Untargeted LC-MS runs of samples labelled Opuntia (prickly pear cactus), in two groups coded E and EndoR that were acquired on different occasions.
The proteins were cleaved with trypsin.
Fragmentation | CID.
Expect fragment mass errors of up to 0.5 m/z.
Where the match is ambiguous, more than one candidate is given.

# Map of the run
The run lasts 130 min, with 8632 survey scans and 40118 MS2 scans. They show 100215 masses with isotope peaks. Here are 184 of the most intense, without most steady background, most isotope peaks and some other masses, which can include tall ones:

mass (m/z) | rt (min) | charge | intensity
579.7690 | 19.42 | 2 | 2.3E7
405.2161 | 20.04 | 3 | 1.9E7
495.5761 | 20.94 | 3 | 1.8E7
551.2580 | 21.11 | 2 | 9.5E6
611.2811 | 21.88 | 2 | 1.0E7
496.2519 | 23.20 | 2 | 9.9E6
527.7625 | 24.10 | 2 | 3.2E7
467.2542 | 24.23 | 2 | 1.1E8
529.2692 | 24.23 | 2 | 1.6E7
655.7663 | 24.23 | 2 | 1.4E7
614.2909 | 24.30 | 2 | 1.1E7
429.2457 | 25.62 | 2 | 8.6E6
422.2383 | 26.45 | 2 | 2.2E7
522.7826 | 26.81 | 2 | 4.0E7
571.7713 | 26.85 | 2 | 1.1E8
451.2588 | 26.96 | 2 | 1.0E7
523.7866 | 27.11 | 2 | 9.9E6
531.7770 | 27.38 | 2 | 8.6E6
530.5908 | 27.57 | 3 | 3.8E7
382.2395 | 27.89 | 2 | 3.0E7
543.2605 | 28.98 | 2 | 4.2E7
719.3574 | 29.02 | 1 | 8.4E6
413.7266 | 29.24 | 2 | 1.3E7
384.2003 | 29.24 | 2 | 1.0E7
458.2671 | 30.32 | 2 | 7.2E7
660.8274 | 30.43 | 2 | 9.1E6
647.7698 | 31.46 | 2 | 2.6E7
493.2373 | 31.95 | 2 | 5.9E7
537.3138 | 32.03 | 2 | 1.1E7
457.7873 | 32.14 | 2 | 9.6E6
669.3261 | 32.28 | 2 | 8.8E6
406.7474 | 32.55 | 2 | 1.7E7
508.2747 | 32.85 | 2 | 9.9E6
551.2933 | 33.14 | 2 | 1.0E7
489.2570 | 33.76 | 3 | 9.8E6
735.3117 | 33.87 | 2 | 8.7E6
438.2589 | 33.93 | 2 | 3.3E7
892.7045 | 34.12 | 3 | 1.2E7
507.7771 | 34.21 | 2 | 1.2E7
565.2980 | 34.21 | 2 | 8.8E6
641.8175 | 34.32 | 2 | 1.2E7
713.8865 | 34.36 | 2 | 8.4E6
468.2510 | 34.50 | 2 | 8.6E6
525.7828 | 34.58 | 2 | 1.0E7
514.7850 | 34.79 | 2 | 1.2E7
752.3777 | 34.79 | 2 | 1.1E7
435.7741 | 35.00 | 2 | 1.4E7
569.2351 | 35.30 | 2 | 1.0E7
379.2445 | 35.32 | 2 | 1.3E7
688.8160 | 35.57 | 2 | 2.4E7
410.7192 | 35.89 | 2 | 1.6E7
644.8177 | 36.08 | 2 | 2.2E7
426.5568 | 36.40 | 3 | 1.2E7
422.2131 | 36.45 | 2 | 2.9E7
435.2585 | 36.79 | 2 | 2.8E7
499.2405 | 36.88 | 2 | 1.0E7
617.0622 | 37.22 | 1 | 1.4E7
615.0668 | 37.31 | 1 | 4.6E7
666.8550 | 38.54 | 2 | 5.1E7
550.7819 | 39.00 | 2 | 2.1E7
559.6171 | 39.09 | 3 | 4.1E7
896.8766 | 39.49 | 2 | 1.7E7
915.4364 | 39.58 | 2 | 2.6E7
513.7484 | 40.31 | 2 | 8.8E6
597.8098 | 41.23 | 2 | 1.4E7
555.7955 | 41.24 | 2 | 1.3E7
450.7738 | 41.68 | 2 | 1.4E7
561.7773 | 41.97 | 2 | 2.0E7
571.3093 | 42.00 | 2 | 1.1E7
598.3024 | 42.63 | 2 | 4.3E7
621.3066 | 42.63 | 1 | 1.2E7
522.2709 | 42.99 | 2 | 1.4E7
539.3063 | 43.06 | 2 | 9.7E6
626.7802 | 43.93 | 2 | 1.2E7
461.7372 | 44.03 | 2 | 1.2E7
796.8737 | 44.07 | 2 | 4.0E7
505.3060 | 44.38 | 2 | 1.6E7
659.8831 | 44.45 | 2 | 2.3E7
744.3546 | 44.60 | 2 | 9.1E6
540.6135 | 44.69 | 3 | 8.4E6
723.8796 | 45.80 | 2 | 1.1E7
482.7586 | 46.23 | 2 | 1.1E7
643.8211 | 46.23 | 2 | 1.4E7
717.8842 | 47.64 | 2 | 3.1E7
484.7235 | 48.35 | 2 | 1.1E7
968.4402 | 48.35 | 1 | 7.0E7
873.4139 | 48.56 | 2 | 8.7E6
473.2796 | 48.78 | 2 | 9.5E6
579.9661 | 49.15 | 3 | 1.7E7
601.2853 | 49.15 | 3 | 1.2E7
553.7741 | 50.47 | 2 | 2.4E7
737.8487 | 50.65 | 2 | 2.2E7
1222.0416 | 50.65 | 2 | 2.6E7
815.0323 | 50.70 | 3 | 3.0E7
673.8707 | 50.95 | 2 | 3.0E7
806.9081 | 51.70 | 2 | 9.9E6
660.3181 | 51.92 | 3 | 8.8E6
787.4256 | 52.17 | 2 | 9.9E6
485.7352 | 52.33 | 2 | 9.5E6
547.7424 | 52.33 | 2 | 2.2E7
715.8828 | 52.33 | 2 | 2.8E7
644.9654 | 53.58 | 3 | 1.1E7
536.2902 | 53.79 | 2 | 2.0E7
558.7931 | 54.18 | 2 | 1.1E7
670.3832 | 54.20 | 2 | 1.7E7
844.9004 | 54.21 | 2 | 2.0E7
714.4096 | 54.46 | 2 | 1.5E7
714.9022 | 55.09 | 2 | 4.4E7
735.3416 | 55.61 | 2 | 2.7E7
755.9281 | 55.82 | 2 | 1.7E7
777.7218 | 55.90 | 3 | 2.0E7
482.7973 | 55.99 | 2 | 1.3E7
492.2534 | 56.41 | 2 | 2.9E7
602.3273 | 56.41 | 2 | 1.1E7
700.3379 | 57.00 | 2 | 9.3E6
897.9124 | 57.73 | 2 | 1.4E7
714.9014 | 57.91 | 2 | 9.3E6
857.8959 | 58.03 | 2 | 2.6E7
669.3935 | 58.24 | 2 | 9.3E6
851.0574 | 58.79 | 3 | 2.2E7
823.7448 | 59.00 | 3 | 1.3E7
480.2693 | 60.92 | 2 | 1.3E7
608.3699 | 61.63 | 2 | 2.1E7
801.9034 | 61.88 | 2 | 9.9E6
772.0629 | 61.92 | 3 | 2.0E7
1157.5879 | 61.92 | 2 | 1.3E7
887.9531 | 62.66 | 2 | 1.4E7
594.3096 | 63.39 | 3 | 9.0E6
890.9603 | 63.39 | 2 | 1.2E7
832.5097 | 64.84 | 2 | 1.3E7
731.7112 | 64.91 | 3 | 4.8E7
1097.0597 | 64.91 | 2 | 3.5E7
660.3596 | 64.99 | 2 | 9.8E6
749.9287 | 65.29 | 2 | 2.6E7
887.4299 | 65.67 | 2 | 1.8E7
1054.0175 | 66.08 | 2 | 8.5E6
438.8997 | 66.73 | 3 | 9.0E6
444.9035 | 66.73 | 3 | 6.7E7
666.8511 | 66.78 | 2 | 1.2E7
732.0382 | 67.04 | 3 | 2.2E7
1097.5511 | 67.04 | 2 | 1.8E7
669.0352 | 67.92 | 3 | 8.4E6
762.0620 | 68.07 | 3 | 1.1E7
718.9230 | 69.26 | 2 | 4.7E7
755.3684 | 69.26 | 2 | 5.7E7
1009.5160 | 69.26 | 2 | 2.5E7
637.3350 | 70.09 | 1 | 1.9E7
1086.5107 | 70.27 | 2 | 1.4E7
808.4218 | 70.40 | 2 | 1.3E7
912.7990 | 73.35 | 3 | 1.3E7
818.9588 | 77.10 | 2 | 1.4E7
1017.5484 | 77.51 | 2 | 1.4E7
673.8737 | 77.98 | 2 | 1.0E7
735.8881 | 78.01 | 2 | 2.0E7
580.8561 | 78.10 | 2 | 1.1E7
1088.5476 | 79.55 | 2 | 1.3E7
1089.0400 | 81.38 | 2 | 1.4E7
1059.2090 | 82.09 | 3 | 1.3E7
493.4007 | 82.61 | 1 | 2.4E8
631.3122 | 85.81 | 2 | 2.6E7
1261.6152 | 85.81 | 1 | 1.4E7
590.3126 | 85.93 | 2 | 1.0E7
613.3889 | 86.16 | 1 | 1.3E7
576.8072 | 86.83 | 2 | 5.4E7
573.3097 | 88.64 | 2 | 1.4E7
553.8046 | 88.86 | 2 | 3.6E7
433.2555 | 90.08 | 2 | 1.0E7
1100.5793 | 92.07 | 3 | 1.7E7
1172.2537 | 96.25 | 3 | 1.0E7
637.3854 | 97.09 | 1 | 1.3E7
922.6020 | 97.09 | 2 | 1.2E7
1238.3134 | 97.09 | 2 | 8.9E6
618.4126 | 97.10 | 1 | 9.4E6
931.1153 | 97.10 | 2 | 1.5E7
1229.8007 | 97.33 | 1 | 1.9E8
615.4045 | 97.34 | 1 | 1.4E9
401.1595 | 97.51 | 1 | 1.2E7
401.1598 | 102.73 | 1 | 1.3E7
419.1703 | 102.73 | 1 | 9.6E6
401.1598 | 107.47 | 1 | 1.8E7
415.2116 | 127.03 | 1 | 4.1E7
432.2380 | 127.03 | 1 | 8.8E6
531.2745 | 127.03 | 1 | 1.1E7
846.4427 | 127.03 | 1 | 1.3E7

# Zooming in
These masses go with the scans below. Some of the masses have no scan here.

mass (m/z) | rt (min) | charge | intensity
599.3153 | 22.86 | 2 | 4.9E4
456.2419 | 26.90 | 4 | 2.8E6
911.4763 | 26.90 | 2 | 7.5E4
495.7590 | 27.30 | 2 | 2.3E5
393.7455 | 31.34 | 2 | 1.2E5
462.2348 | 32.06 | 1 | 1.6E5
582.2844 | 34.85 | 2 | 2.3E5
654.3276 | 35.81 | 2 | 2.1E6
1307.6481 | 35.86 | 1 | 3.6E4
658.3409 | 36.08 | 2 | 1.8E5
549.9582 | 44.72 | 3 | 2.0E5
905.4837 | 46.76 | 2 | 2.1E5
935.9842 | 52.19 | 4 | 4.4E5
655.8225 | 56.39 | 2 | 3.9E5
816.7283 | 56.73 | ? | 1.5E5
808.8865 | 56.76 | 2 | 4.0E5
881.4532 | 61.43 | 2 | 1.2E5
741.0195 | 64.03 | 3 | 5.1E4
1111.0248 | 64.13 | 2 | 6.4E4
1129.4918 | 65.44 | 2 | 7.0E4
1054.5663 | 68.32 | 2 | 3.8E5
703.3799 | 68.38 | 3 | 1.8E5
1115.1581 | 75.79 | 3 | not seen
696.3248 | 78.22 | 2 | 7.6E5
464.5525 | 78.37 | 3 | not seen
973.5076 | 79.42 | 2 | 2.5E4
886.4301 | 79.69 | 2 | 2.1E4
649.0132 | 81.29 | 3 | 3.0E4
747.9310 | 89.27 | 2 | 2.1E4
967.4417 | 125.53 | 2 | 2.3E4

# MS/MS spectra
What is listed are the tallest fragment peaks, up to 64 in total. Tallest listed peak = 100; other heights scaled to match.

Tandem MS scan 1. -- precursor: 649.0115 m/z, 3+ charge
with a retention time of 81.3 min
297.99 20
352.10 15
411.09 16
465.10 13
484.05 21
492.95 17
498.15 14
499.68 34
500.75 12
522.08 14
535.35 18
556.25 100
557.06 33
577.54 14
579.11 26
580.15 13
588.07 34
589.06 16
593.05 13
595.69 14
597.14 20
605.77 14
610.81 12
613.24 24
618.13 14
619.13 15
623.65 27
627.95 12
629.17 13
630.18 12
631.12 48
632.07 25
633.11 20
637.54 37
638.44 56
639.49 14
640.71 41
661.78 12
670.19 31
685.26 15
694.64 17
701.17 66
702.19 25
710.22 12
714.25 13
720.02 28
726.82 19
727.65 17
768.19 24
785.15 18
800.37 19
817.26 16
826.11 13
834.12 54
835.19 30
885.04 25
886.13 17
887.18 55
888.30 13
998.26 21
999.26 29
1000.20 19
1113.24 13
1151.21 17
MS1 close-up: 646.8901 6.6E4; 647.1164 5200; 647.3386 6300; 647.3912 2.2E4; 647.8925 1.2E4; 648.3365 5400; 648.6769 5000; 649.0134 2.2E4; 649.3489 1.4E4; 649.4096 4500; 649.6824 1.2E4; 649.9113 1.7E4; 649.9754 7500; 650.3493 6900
Ions assigned:
  492.95 y4
  720.02 y7
  834.12 y8
  588.07 y11²⁺
  638.44 y12²⁺
  694.64 y13²⁺
  998.26 b10
  499.68 b10²⁺
  556.25 b11²⁺
  613.24 b12²⁺
  726.82 b15²⁺
  670.19 b7 or b14²⁺
  835.19 y8 M+1
Ranked matches:
  VPGFGVITNIINGGIEC(+57.02)GK (prob. 0.90)

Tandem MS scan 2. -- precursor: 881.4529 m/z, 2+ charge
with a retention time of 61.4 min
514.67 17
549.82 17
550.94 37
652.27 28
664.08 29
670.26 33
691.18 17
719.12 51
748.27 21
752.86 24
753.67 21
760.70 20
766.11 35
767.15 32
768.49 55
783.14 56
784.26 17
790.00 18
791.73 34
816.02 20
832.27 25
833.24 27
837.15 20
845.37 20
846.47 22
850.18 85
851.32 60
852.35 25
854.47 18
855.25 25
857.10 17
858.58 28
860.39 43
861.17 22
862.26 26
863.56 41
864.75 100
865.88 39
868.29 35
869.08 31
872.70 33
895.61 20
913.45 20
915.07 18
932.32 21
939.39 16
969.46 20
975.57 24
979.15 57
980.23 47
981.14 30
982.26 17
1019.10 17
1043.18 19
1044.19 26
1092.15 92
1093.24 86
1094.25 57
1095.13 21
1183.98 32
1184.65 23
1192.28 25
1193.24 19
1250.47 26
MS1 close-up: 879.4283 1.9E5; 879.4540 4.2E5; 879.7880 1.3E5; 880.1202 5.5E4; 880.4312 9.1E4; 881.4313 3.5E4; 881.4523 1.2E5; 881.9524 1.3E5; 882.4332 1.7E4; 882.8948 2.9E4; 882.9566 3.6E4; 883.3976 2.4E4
Ions assigned:
  719.12 y6
  850.18 y7
  979.15 y8
  1092.15 y9
  768.49 y13²⁺
  670.26 b6
  783.14 b7
  1043.18 b9
  652.27 b6-H2O
  784.26 b7 M+1
  851.32 y7 M+1
Ranked matches:
  ILEQSVLEMNEDLTK (prob. 0.90)

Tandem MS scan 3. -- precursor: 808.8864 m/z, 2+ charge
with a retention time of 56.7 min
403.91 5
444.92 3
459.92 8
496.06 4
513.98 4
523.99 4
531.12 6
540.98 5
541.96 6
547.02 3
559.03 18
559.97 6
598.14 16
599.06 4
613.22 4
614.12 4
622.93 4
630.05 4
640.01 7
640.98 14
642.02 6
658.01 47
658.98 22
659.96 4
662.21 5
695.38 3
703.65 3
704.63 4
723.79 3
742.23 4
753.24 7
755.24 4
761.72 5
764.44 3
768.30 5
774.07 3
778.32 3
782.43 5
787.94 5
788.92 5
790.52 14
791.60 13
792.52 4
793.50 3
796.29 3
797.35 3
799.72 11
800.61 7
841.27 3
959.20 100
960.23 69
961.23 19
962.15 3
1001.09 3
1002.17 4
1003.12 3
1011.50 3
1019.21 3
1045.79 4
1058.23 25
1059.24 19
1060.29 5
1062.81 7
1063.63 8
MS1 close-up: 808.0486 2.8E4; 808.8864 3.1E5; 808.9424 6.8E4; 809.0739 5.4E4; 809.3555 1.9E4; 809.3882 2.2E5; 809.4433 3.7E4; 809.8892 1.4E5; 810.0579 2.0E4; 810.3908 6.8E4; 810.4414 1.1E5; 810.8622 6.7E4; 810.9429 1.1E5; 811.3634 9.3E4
Ions assigned:
  547.02 y5
  662.21 y6
  959.20 y9
  1058.23 y10
  459.92 b4
  559.03 b5
  658.01 b6
  755.24 b7
  540.98 b5-H2O
  541.96 b5-NH3
  640.01 b6-H2O
  640.98 b6-NH3
  630.05 a6
  799.72 precursor-H2O²⁺
  559.97 b5 M+1
  642.02 b6-NH3 M+1
  658.98 b6 M+1
  960.23 y9 M+1
  1059.24 y10 M+1
Ranked matches:
  NDDDVVPSLDGLTEK (prob. 0.90)

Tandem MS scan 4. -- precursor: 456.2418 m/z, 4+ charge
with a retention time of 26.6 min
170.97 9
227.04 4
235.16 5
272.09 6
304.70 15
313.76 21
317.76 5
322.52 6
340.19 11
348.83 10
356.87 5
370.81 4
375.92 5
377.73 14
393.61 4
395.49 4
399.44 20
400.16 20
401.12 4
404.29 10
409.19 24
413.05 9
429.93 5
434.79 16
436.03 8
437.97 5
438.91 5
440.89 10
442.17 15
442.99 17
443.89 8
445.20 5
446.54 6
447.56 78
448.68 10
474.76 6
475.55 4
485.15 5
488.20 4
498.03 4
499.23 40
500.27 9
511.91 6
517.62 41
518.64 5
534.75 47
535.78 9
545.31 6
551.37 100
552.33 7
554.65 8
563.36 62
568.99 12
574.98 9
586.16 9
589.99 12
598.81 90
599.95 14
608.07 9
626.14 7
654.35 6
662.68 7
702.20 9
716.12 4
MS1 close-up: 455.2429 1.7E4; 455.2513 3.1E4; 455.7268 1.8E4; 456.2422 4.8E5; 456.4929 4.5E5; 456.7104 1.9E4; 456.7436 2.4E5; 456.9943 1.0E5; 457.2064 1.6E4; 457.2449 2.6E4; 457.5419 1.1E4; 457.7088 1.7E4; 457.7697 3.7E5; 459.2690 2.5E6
Ions assigned:
  545.31 y4
  434.79 y7²⁺
  499.23 y8²⁺
  563.36 y9²⁺
  598.81 y10²⁺
  517.62 y13³⁺
  551.37 y14³⁺
  170.97 b2
  272.09 b3
  404.29 b8-H2O²⁺
Ranked matches:
  VATPEQAQEVHSELRK (prob. 0.99)

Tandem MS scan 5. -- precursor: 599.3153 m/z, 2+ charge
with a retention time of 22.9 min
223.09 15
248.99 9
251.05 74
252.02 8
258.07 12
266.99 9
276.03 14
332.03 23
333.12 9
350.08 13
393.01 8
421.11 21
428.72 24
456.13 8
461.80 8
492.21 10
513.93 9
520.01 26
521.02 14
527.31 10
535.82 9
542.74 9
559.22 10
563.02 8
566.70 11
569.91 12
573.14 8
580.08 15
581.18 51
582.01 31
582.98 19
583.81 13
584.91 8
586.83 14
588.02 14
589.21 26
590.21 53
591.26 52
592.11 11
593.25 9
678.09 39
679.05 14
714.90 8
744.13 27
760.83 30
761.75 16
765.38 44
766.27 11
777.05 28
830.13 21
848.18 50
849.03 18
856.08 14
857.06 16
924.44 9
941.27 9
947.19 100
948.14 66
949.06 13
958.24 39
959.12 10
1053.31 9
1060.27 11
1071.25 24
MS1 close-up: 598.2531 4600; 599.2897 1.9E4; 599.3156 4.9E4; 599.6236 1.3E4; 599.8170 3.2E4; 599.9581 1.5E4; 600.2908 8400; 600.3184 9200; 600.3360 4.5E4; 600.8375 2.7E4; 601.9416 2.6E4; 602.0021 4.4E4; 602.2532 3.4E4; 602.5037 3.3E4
Ions assigned:
  678.09 y6
  777.05 y7
  848.18 y8
  947.19 y9
  1060.27 y10
  251.05 b2
  350.08 b3
  421.11 b4
  520.01 b5
  573.14 y5-H2O
  332.03 b3-H2O
  589.21 b6-H2O
  223.09 a2
  393.01 a4
  590.21 precursor-H2O²⁺
  679.05 y6 M+1
  849.03 y8 M+1
  948.14 y9 M+1
Ranked matches:
  HLVAVSTEEGR (prob. 0.99)

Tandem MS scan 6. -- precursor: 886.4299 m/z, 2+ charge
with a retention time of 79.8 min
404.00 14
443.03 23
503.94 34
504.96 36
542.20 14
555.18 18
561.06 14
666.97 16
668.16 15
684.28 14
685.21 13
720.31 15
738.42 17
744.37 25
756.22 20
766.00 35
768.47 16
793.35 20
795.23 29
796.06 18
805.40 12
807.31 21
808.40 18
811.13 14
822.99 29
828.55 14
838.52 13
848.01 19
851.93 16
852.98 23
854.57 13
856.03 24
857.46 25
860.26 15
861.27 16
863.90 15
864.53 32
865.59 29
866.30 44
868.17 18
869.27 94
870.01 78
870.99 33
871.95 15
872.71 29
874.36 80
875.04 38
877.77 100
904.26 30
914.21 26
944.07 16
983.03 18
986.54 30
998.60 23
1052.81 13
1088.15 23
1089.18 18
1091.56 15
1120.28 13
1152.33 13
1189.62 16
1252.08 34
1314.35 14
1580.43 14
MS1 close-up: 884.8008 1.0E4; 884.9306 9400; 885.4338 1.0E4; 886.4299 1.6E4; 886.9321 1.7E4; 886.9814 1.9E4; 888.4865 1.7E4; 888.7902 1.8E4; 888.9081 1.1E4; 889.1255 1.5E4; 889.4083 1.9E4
Ions assigned: none made
Ranked matches: none found

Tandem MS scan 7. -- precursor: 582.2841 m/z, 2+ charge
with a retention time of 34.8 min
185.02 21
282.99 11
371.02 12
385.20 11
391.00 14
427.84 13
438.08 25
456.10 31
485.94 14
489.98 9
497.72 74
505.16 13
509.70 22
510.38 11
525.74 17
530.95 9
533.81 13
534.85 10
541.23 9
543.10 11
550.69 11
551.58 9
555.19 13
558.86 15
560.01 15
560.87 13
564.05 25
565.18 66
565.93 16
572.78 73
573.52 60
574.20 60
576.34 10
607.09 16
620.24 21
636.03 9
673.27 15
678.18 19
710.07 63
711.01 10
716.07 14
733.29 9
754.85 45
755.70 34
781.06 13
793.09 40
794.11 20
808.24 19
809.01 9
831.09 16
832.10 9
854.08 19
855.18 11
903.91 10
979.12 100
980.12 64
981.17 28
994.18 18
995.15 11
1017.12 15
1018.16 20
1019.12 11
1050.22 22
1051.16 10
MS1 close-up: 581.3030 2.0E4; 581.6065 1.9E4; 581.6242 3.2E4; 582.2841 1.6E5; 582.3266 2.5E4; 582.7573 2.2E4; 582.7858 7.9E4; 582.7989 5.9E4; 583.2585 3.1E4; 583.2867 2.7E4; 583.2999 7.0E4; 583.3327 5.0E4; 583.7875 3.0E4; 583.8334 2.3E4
Ions assigned:
  391.00 y3
  607.09 y5
  678.18 y6
  793.09 y7
  979.12 y9
  489.98 y9²⁺
  1050.22 y10
  525.74 y10²⁺
  185.02 b2
  371.02 b4
  485.94 b5
  1017.12 b10
  572.78 precursor-H2O²⁺
  574.20 precursor-NH3²⁺
  794.11 y7 M+1
  980.12 y9 M+1
  1051.16 y10 M+1
Ranked matches:
  IAGEDASEMIK (prob. 0.99)

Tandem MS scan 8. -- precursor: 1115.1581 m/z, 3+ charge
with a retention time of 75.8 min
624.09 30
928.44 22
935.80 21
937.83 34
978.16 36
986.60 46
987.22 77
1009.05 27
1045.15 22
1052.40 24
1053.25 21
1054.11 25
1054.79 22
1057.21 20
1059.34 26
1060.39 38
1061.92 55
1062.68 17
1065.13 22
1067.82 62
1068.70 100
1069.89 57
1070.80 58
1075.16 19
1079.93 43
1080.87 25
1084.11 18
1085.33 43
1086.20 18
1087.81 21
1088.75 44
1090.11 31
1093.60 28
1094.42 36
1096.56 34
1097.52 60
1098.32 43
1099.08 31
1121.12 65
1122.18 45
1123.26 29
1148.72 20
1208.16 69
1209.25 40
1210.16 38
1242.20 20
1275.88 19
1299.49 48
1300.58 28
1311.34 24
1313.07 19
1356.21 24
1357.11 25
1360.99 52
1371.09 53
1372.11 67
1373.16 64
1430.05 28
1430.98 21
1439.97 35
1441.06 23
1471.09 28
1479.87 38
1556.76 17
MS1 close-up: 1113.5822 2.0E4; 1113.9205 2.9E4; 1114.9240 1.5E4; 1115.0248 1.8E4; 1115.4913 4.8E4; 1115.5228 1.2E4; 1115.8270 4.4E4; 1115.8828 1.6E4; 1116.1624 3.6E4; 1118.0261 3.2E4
Ions assigned:
  624.09 y5
  1121.12 y10
  1208.16 y11
  1075.16 y19²⁺
  987.22 b18²⁺
  1068.70 b19²⁺
  1275.88 b23²⁺
  1311.34 b24²⁺
  1360.99 b25²⁺
  1556.76 b28²⁺
  1059.34 b19-H2O²⁺
  1122.18 y10 M+1
  1209.25 y11 M+1
Ranked matches:
  DGDQDNPEKVPDFVEGMVYSPTEAVC(+57.02)MTGR (prob. 0.90)

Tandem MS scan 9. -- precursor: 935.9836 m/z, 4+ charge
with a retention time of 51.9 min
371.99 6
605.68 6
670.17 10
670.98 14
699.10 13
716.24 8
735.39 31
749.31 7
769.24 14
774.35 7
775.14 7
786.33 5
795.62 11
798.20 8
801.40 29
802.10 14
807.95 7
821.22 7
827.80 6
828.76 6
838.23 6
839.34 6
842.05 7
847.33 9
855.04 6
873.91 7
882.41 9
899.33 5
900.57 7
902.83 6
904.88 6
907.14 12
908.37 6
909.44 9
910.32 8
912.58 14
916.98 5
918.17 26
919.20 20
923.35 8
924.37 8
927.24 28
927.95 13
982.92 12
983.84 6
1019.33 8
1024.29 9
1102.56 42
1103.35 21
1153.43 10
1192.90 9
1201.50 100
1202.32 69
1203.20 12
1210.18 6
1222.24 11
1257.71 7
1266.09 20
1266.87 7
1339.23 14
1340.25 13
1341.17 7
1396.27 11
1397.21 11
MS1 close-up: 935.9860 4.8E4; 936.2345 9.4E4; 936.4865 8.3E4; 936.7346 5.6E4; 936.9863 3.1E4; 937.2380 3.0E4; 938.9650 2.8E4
Ions assigned:
  699.10 y13²⁺
  798.20 y15²⁺
  982.92 y19²⁺
  1102.56 y22²⁺
  735.39 y22³⁺
  1201.50 y24²⁺
  1266.09 y25²⁺
  1210.18 y35³⁺
  371.99 b3
  923.35 b8-H2O
  769.24 y23³⁺ or b14²⁺
  1153.43 y23²⁺ or y11-NH3
Ranked matches:
  (+42.01)-AEESKKPEVAVEPTPAAAAEVVVPEAEKPAETPAEK (prob. 0.90)

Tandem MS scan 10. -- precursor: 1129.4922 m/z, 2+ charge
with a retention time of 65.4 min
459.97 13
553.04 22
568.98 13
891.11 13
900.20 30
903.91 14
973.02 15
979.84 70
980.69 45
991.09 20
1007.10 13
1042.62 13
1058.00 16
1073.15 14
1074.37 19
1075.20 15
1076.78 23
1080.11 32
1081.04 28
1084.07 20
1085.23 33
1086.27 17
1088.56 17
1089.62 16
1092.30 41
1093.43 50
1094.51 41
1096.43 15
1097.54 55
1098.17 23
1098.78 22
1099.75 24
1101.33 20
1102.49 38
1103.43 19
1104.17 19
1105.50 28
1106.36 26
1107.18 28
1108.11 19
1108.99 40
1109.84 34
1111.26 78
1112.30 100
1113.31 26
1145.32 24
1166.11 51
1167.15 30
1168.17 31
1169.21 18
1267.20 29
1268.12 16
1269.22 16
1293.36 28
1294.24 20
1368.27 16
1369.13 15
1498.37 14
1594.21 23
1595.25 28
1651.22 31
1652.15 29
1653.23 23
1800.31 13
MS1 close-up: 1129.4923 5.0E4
Ions assigned:
  553.04 y4
  1108.99 y9
  1166.11 y10
  1267.20 y11
  1368.27 y12
  1594.21 y14
  1651.22 y15
  979.84 y17²⁺
  459.97 b3
  991.09 b8
  1092.30 b9
  973.02 b8-H2O
  1109.84 y9 M+1
  1167.15 y10 M+1
  1268.12 y11 M+1
  1369.13 y12 M+1
  1595.25 y14 M+1
  1652.15 y15 M+1
Ranked matches:
  IWC(+57.02)FGPETTGPNM(+15.99)VVDMC(+57.02)K (prob. 0.85)
  IWC(+57.02)FGPETTGPNMVVDM(+15.99)C(+57.02)K (prob. 0.15)

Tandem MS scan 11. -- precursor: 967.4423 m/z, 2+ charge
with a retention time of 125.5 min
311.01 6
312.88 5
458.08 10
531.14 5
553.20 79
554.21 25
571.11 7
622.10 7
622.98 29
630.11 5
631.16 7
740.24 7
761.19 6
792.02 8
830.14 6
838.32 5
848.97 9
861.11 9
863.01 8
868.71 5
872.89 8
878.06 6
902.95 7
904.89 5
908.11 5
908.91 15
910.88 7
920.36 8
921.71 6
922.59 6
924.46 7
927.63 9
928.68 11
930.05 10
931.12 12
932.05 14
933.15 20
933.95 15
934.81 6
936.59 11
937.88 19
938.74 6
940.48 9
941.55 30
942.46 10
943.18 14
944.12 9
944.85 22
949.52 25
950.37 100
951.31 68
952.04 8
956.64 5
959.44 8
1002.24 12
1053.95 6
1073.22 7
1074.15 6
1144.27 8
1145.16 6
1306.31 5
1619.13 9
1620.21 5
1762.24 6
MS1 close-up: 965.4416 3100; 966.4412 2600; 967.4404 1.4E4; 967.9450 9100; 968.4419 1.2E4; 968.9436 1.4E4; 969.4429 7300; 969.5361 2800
Ions assigned: none made
Ranked matches: no peptide assigned

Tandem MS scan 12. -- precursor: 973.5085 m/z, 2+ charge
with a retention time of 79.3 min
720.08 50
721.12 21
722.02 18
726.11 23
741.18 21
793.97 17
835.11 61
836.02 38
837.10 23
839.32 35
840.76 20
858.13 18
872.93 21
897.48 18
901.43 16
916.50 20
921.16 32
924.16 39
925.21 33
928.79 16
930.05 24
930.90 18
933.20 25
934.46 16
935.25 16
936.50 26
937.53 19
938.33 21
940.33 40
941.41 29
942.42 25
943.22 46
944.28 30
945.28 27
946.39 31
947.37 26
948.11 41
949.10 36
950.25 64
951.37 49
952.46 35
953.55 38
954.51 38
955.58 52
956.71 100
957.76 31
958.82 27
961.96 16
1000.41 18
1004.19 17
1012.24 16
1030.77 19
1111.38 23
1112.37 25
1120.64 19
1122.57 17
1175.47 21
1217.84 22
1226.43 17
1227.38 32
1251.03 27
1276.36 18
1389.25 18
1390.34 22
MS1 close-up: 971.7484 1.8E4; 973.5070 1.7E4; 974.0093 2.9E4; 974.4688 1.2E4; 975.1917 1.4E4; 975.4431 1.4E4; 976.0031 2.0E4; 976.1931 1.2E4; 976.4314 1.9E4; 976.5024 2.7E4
Ions assigned:
  720.08 y7
  835.11 y8
  948.11 y9
  1175.47 y11
  1276.36 y12
  924.16 y18²⁺
  1111.38 b11
  1226.43 b12
  721.12 y7 M+1
  836.02 y8 M+1
Ranked matches:
  VPGFGVITNIIN(+0.98)GGIEC(+57.02)GK (prob. 0.40)

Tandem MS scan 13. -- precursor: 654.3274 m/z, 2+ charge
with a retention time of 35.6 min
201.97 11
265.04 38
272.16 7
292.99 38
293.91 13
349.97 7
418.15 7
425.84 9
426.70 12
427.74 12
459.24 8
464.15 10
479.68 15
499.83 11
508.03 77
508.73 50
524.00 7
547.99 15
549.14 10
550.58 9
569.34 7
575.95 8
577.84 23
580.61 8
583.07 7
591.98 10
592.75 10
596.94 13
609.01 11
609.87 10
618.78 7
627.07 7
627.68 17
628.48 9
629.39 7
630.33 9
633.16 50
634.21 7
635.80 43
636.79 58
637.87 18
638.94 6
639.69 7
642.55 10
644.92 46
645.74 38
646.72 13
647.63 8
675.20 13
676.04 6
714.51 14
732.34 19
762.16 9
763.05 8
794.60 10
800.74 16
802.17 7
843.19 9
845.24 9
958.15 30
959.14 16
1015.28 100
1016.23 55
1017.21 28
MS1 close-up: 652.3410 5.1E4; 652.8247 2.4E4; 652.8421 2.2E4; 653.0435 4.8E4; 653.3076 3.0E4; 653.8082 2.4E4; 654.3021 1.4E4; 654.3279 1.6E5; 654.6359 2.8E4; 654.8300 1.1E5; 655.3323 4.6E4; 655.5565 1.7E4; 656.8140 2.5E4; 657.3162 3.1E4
Ions assigned:
  418.15 y4
  633.16 y6
  732.34 y7
  958.15 y9
  479.68 y9²⁺
  1015.28 y10
  508.03 y10²⁺
  292.99 b2
  349.97 b3
  575.95 b5
  675.20 b6
  843.19 y8-H2O
  265.04 a2
  547.99 a5
  644.92 precursor-H2O²⁺
  634.21 y6 M+1
  676.04 b6 M+1
  959.14 y9 M+1
  1016.23 y10 M+1
Ranked matches:
  YEGPEVNTSLAK (prob. 0.90)

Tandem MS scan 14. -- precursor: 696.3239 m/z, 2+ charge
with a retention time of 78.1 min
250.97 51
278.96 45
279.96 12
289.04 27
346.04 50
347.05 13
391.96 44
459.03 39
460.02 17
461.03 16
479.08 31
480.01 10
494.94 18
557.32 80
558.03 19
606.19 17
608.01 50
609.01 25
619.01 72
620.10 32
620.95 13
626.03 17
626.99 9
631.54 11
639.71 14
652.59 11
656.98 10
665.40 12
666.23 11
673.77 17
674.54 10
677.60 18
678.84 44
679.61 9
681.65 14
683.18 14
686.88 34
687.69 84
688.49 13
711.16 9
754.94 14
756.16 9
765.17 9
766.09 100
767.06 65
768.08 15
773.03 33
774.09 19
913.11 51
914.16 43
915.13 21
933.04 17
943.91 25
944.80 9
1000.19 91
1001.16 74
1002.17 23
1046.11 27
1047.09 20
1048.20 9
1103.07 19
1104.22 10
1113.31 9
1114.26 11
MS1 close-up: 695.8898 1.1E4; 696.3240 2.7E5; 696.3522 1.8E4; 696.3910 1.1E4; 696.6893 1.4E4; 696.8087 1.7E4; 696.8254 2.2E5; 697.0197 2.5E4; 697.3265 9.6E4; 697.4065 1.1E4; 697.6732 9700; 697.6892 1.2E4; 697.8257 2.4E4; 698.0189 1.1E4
Ions assigned:
  289.04 y2
  346.04 y3
  459.03 y4
  619.01 y5
  766.09 y6
  913.11 y7
  1000.19 y8
  1113.31 y9
  557.32 y9²⁺
  278.96 b2
  391.96 b3
  479.08 b4
  626.03 b5
  773.03 b6
  933.04 b7
  1046.11 b8
  1103.07 b9
  608.01 b5-H2O
  250.97 a2
  686.88 precursor-H2O²⁺
  480.01 b4 M+1
  609.01 b5-H2O M+1
  620.10 y5 M+1
  626.99 b5 M+1
  774.09 b6 M+1
  1001.16 y8 M+1
  1047.09 b8 M+1
  1104.22 b9 M+1
Ranked matches:
  DYLSFFC(+57.02)LGNR (prob. 0.99)

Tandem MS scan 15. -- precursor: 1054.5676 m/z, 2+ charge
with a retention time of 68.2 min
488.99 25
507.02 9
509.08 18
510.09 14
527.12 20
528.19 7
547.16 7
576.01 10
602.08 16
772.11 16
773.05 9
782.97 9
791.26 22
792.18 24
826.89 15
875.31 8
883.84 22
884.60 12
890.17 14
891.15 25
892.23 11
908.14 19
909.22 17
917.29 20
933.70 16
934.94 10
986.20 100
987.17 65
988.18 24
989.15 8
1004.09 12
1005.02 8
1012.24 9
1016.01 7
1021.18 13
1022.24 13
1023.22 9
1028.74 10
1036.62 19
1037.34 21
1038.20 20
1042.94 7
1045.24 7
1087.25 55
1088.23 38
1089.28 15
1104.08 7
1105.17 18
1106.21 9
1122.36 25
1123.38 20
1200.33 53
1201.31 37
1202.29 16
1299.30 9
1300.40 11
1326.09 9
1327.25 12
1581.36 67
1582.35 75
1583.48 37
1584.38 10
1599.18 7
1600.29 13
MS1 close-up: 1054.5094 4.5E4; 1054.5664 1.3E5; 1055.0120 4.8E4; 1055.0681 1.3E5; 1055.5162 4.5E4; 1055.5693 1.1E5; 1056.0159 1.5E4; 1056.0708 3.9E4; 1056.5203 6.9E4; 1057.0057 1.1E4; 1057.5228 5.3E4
Ions assigned:
  576.01 y6
  986.20 y10
  1087.25 y11
  1200.33 y12
  1299.30 y13
  826.89 y17²⁺
  883.84 y18²⁺
  527.12 b5
  908.14 b9
  1021.18 b10
  1122.36 b11
  509.08 b5-H2O
  792.18 b8-NH3
  890.17 b9-H2O
  891.15 b9-NH3
  791.26 y16²⁺ or b8-H2O
  1045.24 precursor-H2O²⁺
  528.19 b5 M+1
  892.23 b9-NH3 M+1
  987.17 y10 M+1
  1088.23 y11 M+1
  1123.38 b11 M+1
  1201.31 y12 M+1
Ranked matches:
  ELVNAPANVLTPEALAAEASK (prob. 0.90)

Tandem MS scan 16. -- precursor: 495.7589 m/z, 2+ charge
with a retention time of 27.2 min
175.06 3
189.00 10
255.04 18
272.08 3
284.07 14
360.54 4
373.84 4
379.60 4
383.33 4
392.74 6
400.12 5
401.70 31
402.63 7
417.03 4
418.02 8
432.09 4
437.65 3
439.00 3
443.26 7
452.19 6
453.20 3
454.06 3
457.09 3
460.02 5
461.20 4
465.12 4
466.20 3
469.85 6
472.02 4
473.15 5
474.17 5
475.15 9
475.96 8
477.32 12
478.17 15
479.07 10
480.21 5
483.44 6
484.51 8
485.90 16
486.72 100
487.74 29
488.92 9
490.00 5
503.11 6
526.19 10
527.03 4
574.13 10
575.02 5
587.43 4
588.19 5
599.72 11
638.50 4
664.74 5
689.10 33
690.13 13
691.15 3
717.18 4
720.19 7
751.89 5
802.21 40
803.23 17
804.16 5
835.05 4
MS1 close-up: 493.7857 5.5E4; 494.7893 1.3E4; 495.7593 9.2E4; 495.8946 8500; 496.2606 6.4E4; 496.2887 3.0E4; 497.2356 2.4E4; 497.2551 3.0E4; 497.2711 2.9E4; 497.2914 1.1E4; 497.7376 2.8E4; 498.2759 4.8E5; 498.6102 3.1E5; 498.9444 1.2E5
Ions assigned:
  503.11 y4
  574.13 y5
  689.10 y6
  802.21 y7
  401.70 y7²⁺
  189.00 b2
  417.03 b4
  284.07 b3-H2O
  486.72 precursor-H2O²⁺
  575.02 y5 M+1
  690.13 y6 M+1
  803.23 y7 M+1
Ranked matches:
  STIDAENLK (prob. 0.85)

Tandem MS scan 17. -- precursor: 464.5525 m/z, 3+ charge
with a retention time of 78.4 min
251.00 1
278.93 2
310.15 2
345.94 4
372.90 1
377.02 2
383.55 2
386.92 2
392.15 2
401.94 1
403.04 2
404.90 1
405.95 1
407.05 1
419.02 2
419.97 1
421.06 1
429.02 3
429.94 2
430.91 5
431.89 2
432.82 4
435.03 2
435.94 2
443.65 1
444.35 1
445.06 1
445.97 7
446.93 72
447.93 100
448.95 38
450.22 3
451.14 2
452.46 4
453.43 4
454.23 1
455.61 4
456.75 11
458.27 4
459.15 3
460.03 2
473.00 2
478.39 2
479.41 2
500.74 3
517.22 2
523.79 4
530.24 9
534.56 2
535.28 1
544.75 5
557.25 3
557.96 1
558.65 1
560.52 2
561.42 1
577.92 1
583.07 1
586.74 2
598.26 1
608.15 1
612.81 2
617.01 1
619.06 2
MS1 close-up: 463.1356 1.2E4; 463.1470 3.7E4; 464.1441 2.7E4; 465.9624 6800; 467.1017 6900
Ions assigned:
  456.75 y7²⁺
  500.74 y8²⁺
  557.25 y9²⁺
  392.15 b3
Ranked matches:
  DYLSFFC(+57.02)LGNR (prob. 0.95)

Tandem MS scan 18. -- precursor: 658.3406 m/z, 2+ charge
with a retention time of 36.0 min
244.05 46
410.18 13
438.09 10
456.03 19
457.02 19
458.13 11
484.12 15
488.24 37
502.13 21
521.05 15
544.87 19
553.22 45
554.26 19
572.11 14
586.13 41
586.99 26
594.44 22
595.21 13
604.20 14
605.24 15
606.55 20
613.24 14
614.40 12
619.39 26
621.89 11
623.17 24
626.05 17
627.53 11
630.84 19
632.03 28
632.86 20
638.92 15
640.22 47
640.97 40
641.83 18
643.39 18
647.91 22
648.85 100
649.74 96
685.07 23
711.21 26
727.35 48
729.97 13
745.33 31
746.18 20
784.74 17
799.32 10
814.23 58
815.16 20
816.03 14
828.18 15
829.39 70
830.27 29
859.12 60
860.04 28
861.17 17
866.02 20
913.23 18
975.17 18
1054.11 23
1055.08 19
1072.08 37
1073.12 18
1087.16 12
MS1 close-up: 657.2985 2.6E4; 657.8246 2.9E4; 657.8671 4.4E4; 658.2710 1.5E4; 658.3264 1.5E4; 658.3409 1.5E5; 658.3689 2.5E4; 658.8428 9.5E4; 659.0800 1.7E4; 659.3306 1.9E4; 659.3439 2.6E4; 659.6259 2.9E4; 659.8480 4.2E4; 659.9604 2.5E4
Ions assigned:
  244.05 y2
  586.13 y5
  685.07 y6
  814.23 y7
  913.23 y8
  1087.16 y10
  502.13 b5
  729.97 b7
  859.12 b8
  1072.08 b10
  484.12 b5-H2O
  648.85 precursor-H2O²⁺
  815.16 y7 M+1
  860.04 b8 M+1
  1073.12 b10 M+1
Ranked matches:
  LDSSVEVENVPK (prob. 0.99)

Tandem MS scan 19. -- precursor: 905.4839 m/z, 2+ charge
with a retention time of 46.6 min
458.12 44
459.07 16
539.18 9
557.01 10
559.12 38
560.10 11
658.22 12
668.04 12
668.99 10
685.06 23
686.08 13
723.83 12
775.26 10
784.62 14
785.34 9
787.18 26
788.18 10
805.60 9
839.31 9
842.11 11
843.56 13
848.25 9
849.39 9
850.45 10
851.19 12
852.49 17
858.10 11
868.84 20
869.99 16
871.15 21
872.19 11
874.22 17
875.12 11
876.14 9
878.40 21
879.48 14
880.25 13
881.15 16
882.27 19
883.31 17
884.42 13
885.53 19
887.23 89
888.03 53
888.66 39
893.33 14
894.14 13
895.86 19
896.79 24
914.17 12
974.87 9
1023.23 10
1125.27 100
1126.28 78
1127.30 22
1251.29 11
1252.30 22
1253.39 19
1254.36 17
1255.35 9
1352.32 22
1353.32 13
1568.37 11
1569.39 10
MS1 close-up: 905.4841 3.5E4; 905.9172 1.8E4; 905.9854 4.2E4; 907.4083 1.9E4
Ions assigned:
  458.12 y4
  559.12 y5
  658.22 y6
  787.18 y7
  1125.27 y10
  784.62 y14²⁺
  557.01 b5
  685.06 b6
  1023.23 b9
  1251.29 b11
  1352.32 b12
  668.04 b6-NH3
  882.27 y8-H2O or a8
  459.07 y4 M+1
  560.10 y5 M+1
  686.08 b6 M+1
  788.18 y7 M+1
  1126.28 y10 M+1
  1353.32 b12 M+1
Ranked matches:
  LQGEEQPQLEVTPITK (prob. 0.99)

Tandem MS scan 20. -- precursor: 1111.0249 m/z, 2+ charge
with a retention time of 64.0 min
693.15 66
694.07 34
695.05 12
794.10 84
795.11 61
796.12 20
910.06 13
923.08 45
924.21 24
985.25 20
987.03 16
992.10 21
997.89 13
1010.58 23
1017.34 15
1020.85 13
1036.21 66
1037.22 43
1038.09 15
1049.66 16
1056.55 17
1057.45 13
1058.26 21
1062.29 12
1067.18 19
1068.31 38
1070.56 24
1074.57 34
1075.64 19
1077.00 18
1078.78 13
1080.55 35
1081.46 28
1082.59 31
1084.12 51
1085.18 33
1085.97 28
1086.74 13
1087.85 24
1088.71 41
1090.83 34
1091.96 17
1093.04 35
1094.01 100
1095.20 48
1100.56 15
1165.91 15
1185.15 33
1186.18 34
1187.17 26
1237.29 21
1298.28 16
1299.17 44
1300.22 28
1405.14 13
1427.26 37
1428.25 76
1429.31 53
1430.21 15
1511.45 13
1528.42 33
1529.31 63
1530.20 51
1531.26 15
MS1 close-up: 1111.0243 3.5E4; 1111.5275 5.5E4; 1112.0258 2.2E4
Ions assigned:
  693.15 y6
  794.10 y7
  923.08 y8
  1036.21 y9
  985.25 b9
  1185.15 b11
  1298.28 b12
  1427.26 b13
  1528.42 b14
  1511.45 b14-NH3
  694.07 y6 M+1
  924.21 y8 M+1
  1037.22 y9 M+1
Ranked matches:
  EVAEAEKEVAELETPEVEGY (prob. 0.90)

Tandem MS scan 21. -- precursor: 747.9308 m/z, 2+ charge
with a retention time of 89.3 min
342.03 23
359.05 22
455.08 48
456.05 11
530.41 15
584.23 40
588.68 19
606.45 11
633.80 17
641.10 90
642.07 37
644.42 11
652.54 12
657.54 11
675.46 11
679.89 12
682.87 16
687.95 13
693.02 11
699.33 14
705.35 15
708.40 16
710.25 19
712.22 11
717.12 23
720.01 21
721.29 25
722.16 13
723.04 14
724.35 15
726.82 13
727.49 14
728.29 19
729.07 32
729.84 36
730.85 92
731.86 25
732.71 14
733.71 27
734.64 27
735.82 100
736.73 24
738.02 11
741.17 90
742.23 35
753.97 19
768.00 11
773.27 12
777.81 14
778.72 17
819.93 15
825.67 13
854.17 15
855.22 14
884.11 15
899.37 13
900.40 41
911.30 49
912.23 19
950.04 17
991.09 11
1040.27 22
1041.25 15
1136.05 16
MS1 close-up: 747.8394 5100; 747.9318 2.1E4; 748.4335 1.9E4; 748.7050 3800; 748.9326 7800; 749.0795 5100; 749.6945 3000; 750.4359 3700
Ions assigned:
  359.05 y3
  741.17 y7
  854.17 y8
  911.30 y9
  1040.27 y10
  633.80 y12²⁺
  342.03 b3
  455.08 b4
  584.23 b5
  641.10 b6
  456.05 b4 M+1
  642.07 b6 M+1
  742.23 y7 M+1
  912.23 y9 M+1
  1041.25 y10 M+1
Ranked matches:
  (+42.01)-SVLIEGLPDAVALR (prob. 0.99)

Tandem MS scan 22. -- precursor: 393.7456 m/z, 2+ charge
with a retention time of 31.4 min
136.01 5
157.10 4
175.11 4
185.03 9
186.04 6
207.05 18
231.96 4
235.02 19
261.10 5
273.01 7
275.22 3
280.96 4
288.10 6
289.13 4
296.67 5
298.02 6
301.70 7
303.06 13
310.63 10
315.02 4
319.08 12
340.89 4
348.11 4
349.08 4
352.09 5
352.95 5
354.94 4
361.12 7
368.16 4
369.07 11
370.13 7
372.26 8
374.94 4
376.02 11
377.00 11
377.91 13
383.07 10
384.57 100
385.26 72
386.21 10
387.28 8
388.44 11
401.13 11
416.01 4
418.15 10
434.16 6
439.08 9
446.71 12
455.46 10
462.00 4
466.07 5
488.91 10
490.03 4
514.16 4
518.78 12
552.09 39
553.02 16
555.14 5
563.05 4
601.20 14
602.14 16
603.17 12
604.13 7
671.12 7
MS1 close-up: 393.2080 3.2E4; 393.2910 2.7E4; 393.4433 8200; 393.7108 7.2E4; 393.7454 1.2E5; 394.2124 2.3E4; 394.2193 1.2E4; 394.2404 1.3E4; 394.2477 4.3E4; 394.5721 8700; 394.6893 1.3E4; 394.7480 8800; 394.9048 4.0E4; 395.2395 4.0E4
Ions assigned:
  175.11 y1
  303.06 y2
  488.91 y4
  602.14 y5
  185.03 b2
  298.02 b3
  466.07 b5-H2O
  384.57 precursor-H2O²⁺
  490.03 y4 M+1
Ranked matches:
  PSISVKR (prob. 0.40)
  ALLAVSGR (prob. 0.20)
  ANSLILR (prob. 0.05)

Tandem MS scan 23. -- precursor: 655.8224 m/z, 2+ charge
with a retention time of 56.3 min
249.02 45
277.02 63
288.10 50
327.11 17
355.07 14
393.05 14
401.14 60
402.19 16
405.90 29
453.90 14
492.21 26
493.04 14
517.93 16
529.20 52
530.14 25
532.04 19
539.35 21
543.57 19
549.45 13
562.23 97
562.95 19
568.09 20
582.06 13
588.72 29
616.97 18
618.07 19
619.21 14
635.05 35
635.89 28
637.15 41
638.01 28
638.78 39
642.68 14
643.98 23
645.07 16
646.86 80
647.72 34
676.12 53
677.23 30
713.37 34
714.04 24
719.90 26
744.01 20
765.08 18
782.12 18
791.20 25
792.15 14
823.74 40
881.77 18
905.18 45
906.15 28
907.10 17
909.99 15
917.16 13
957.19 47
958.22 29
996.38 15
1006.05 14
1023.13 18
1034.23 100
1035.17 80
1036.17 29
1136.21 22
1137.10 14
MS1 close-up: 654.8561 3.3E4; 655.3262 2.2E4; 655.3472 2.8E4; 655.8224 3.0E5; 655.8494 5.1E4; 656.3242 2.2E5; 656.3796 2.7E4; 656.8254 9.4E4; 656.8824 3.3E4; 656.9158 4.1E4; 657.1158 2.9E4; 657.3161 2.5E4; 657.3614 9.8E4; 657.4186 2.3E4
Ions assigned:
  288.10 y2
  401.14 y3
  529.20 y4
  676.12 y5
  791.20 y6
  905.18 y7
  1034.23 y8
  277.02 b2
  405.90 b3
  635.05 b5
  782.12 b6
  1023.13 b8
  1136.21 b9
  616.97 b5-H2O
  618.07 b5-NH3
  765.08 b6-NH3
  249.02 a2
  646.86 precursor-H2O²⁺
  402.19 y3 M+1
  677.23 y5 M+1
  792.15 y6 M+1
  906.15 y7 M+1
  1035.17 y8 M+1
  1137.10 b9 M+1
Ranked matches:
  FEENDFQILR (prob. 0.99)

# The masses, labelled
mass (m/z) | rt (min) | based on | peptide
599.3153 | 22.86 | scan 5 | HLVAVSTEEGR
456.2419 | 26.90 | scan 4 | VATPEQAQEVHSELRK
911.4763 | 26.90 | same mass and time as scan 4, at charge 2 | VATPEQAQEVHSELRK
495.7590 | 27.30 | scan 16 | STIDAENLK
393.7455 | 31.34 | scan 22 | PSISVKR (only a guess)
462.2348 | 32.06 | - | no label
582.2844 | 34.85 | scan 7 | IAGEDASEMIK
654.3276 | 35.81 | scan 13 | YEGPEVNTSLAK
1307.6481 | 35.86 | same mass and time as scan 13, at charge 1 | YEGPEVNTSLAK
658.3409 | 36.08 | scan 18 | LDSSVEVENVPK
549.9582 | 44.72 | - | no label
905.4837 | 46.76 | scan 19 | LQGEEQPQLEVTPITK
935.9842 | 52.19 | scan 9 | (+42.01)-AEESKKPEVAVEPTPAAAAEVVVPEAEKPAETPAEK
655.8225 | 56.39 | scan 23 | FEENDFQILR
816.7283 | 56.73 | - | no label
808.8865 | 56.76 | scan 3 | NDDDVVPSLDGLTEK
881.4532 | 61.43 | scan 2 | ILEQSVLEMNEDLTK
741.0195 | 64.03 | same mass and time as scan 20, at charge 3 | EVAEAEKEVAELETPEVEGY
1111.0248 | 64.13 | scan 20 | EVAEAEKEVAELETPEVEGY
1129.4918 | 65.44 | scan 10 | IWC(+57.02)FGPETTGPNM(+15.99)VVDMC(+57.02)K (site uncertain)
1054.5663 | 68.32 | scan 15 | ELVNAPANVLTPEALAAEASK
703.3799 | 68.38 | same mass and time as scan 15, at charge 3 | ELVNAPANVLTPEALAAEASK
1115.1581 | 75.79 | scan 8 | DGDQDNPEKVPDFVEGMVYSPTEAVC(+57.02)MTGR
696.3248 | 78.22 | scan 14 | DYLSFFC(+57.02)LGNR
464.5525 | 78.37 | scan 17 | DYLSFFC(+57.02)LGNR
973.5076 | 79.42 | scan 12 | VPGFGVITNIIN(+0.98)GGIEC(+57.02)GK (only a guess)
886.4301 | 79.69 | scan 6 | no label
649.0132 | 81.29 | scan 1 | VPGFGVITNIINGGIEC(+57.02)GK
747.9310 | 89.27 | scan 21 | (+42.01)-SVLIEGLPDAVALR
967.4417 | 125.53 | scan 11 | no label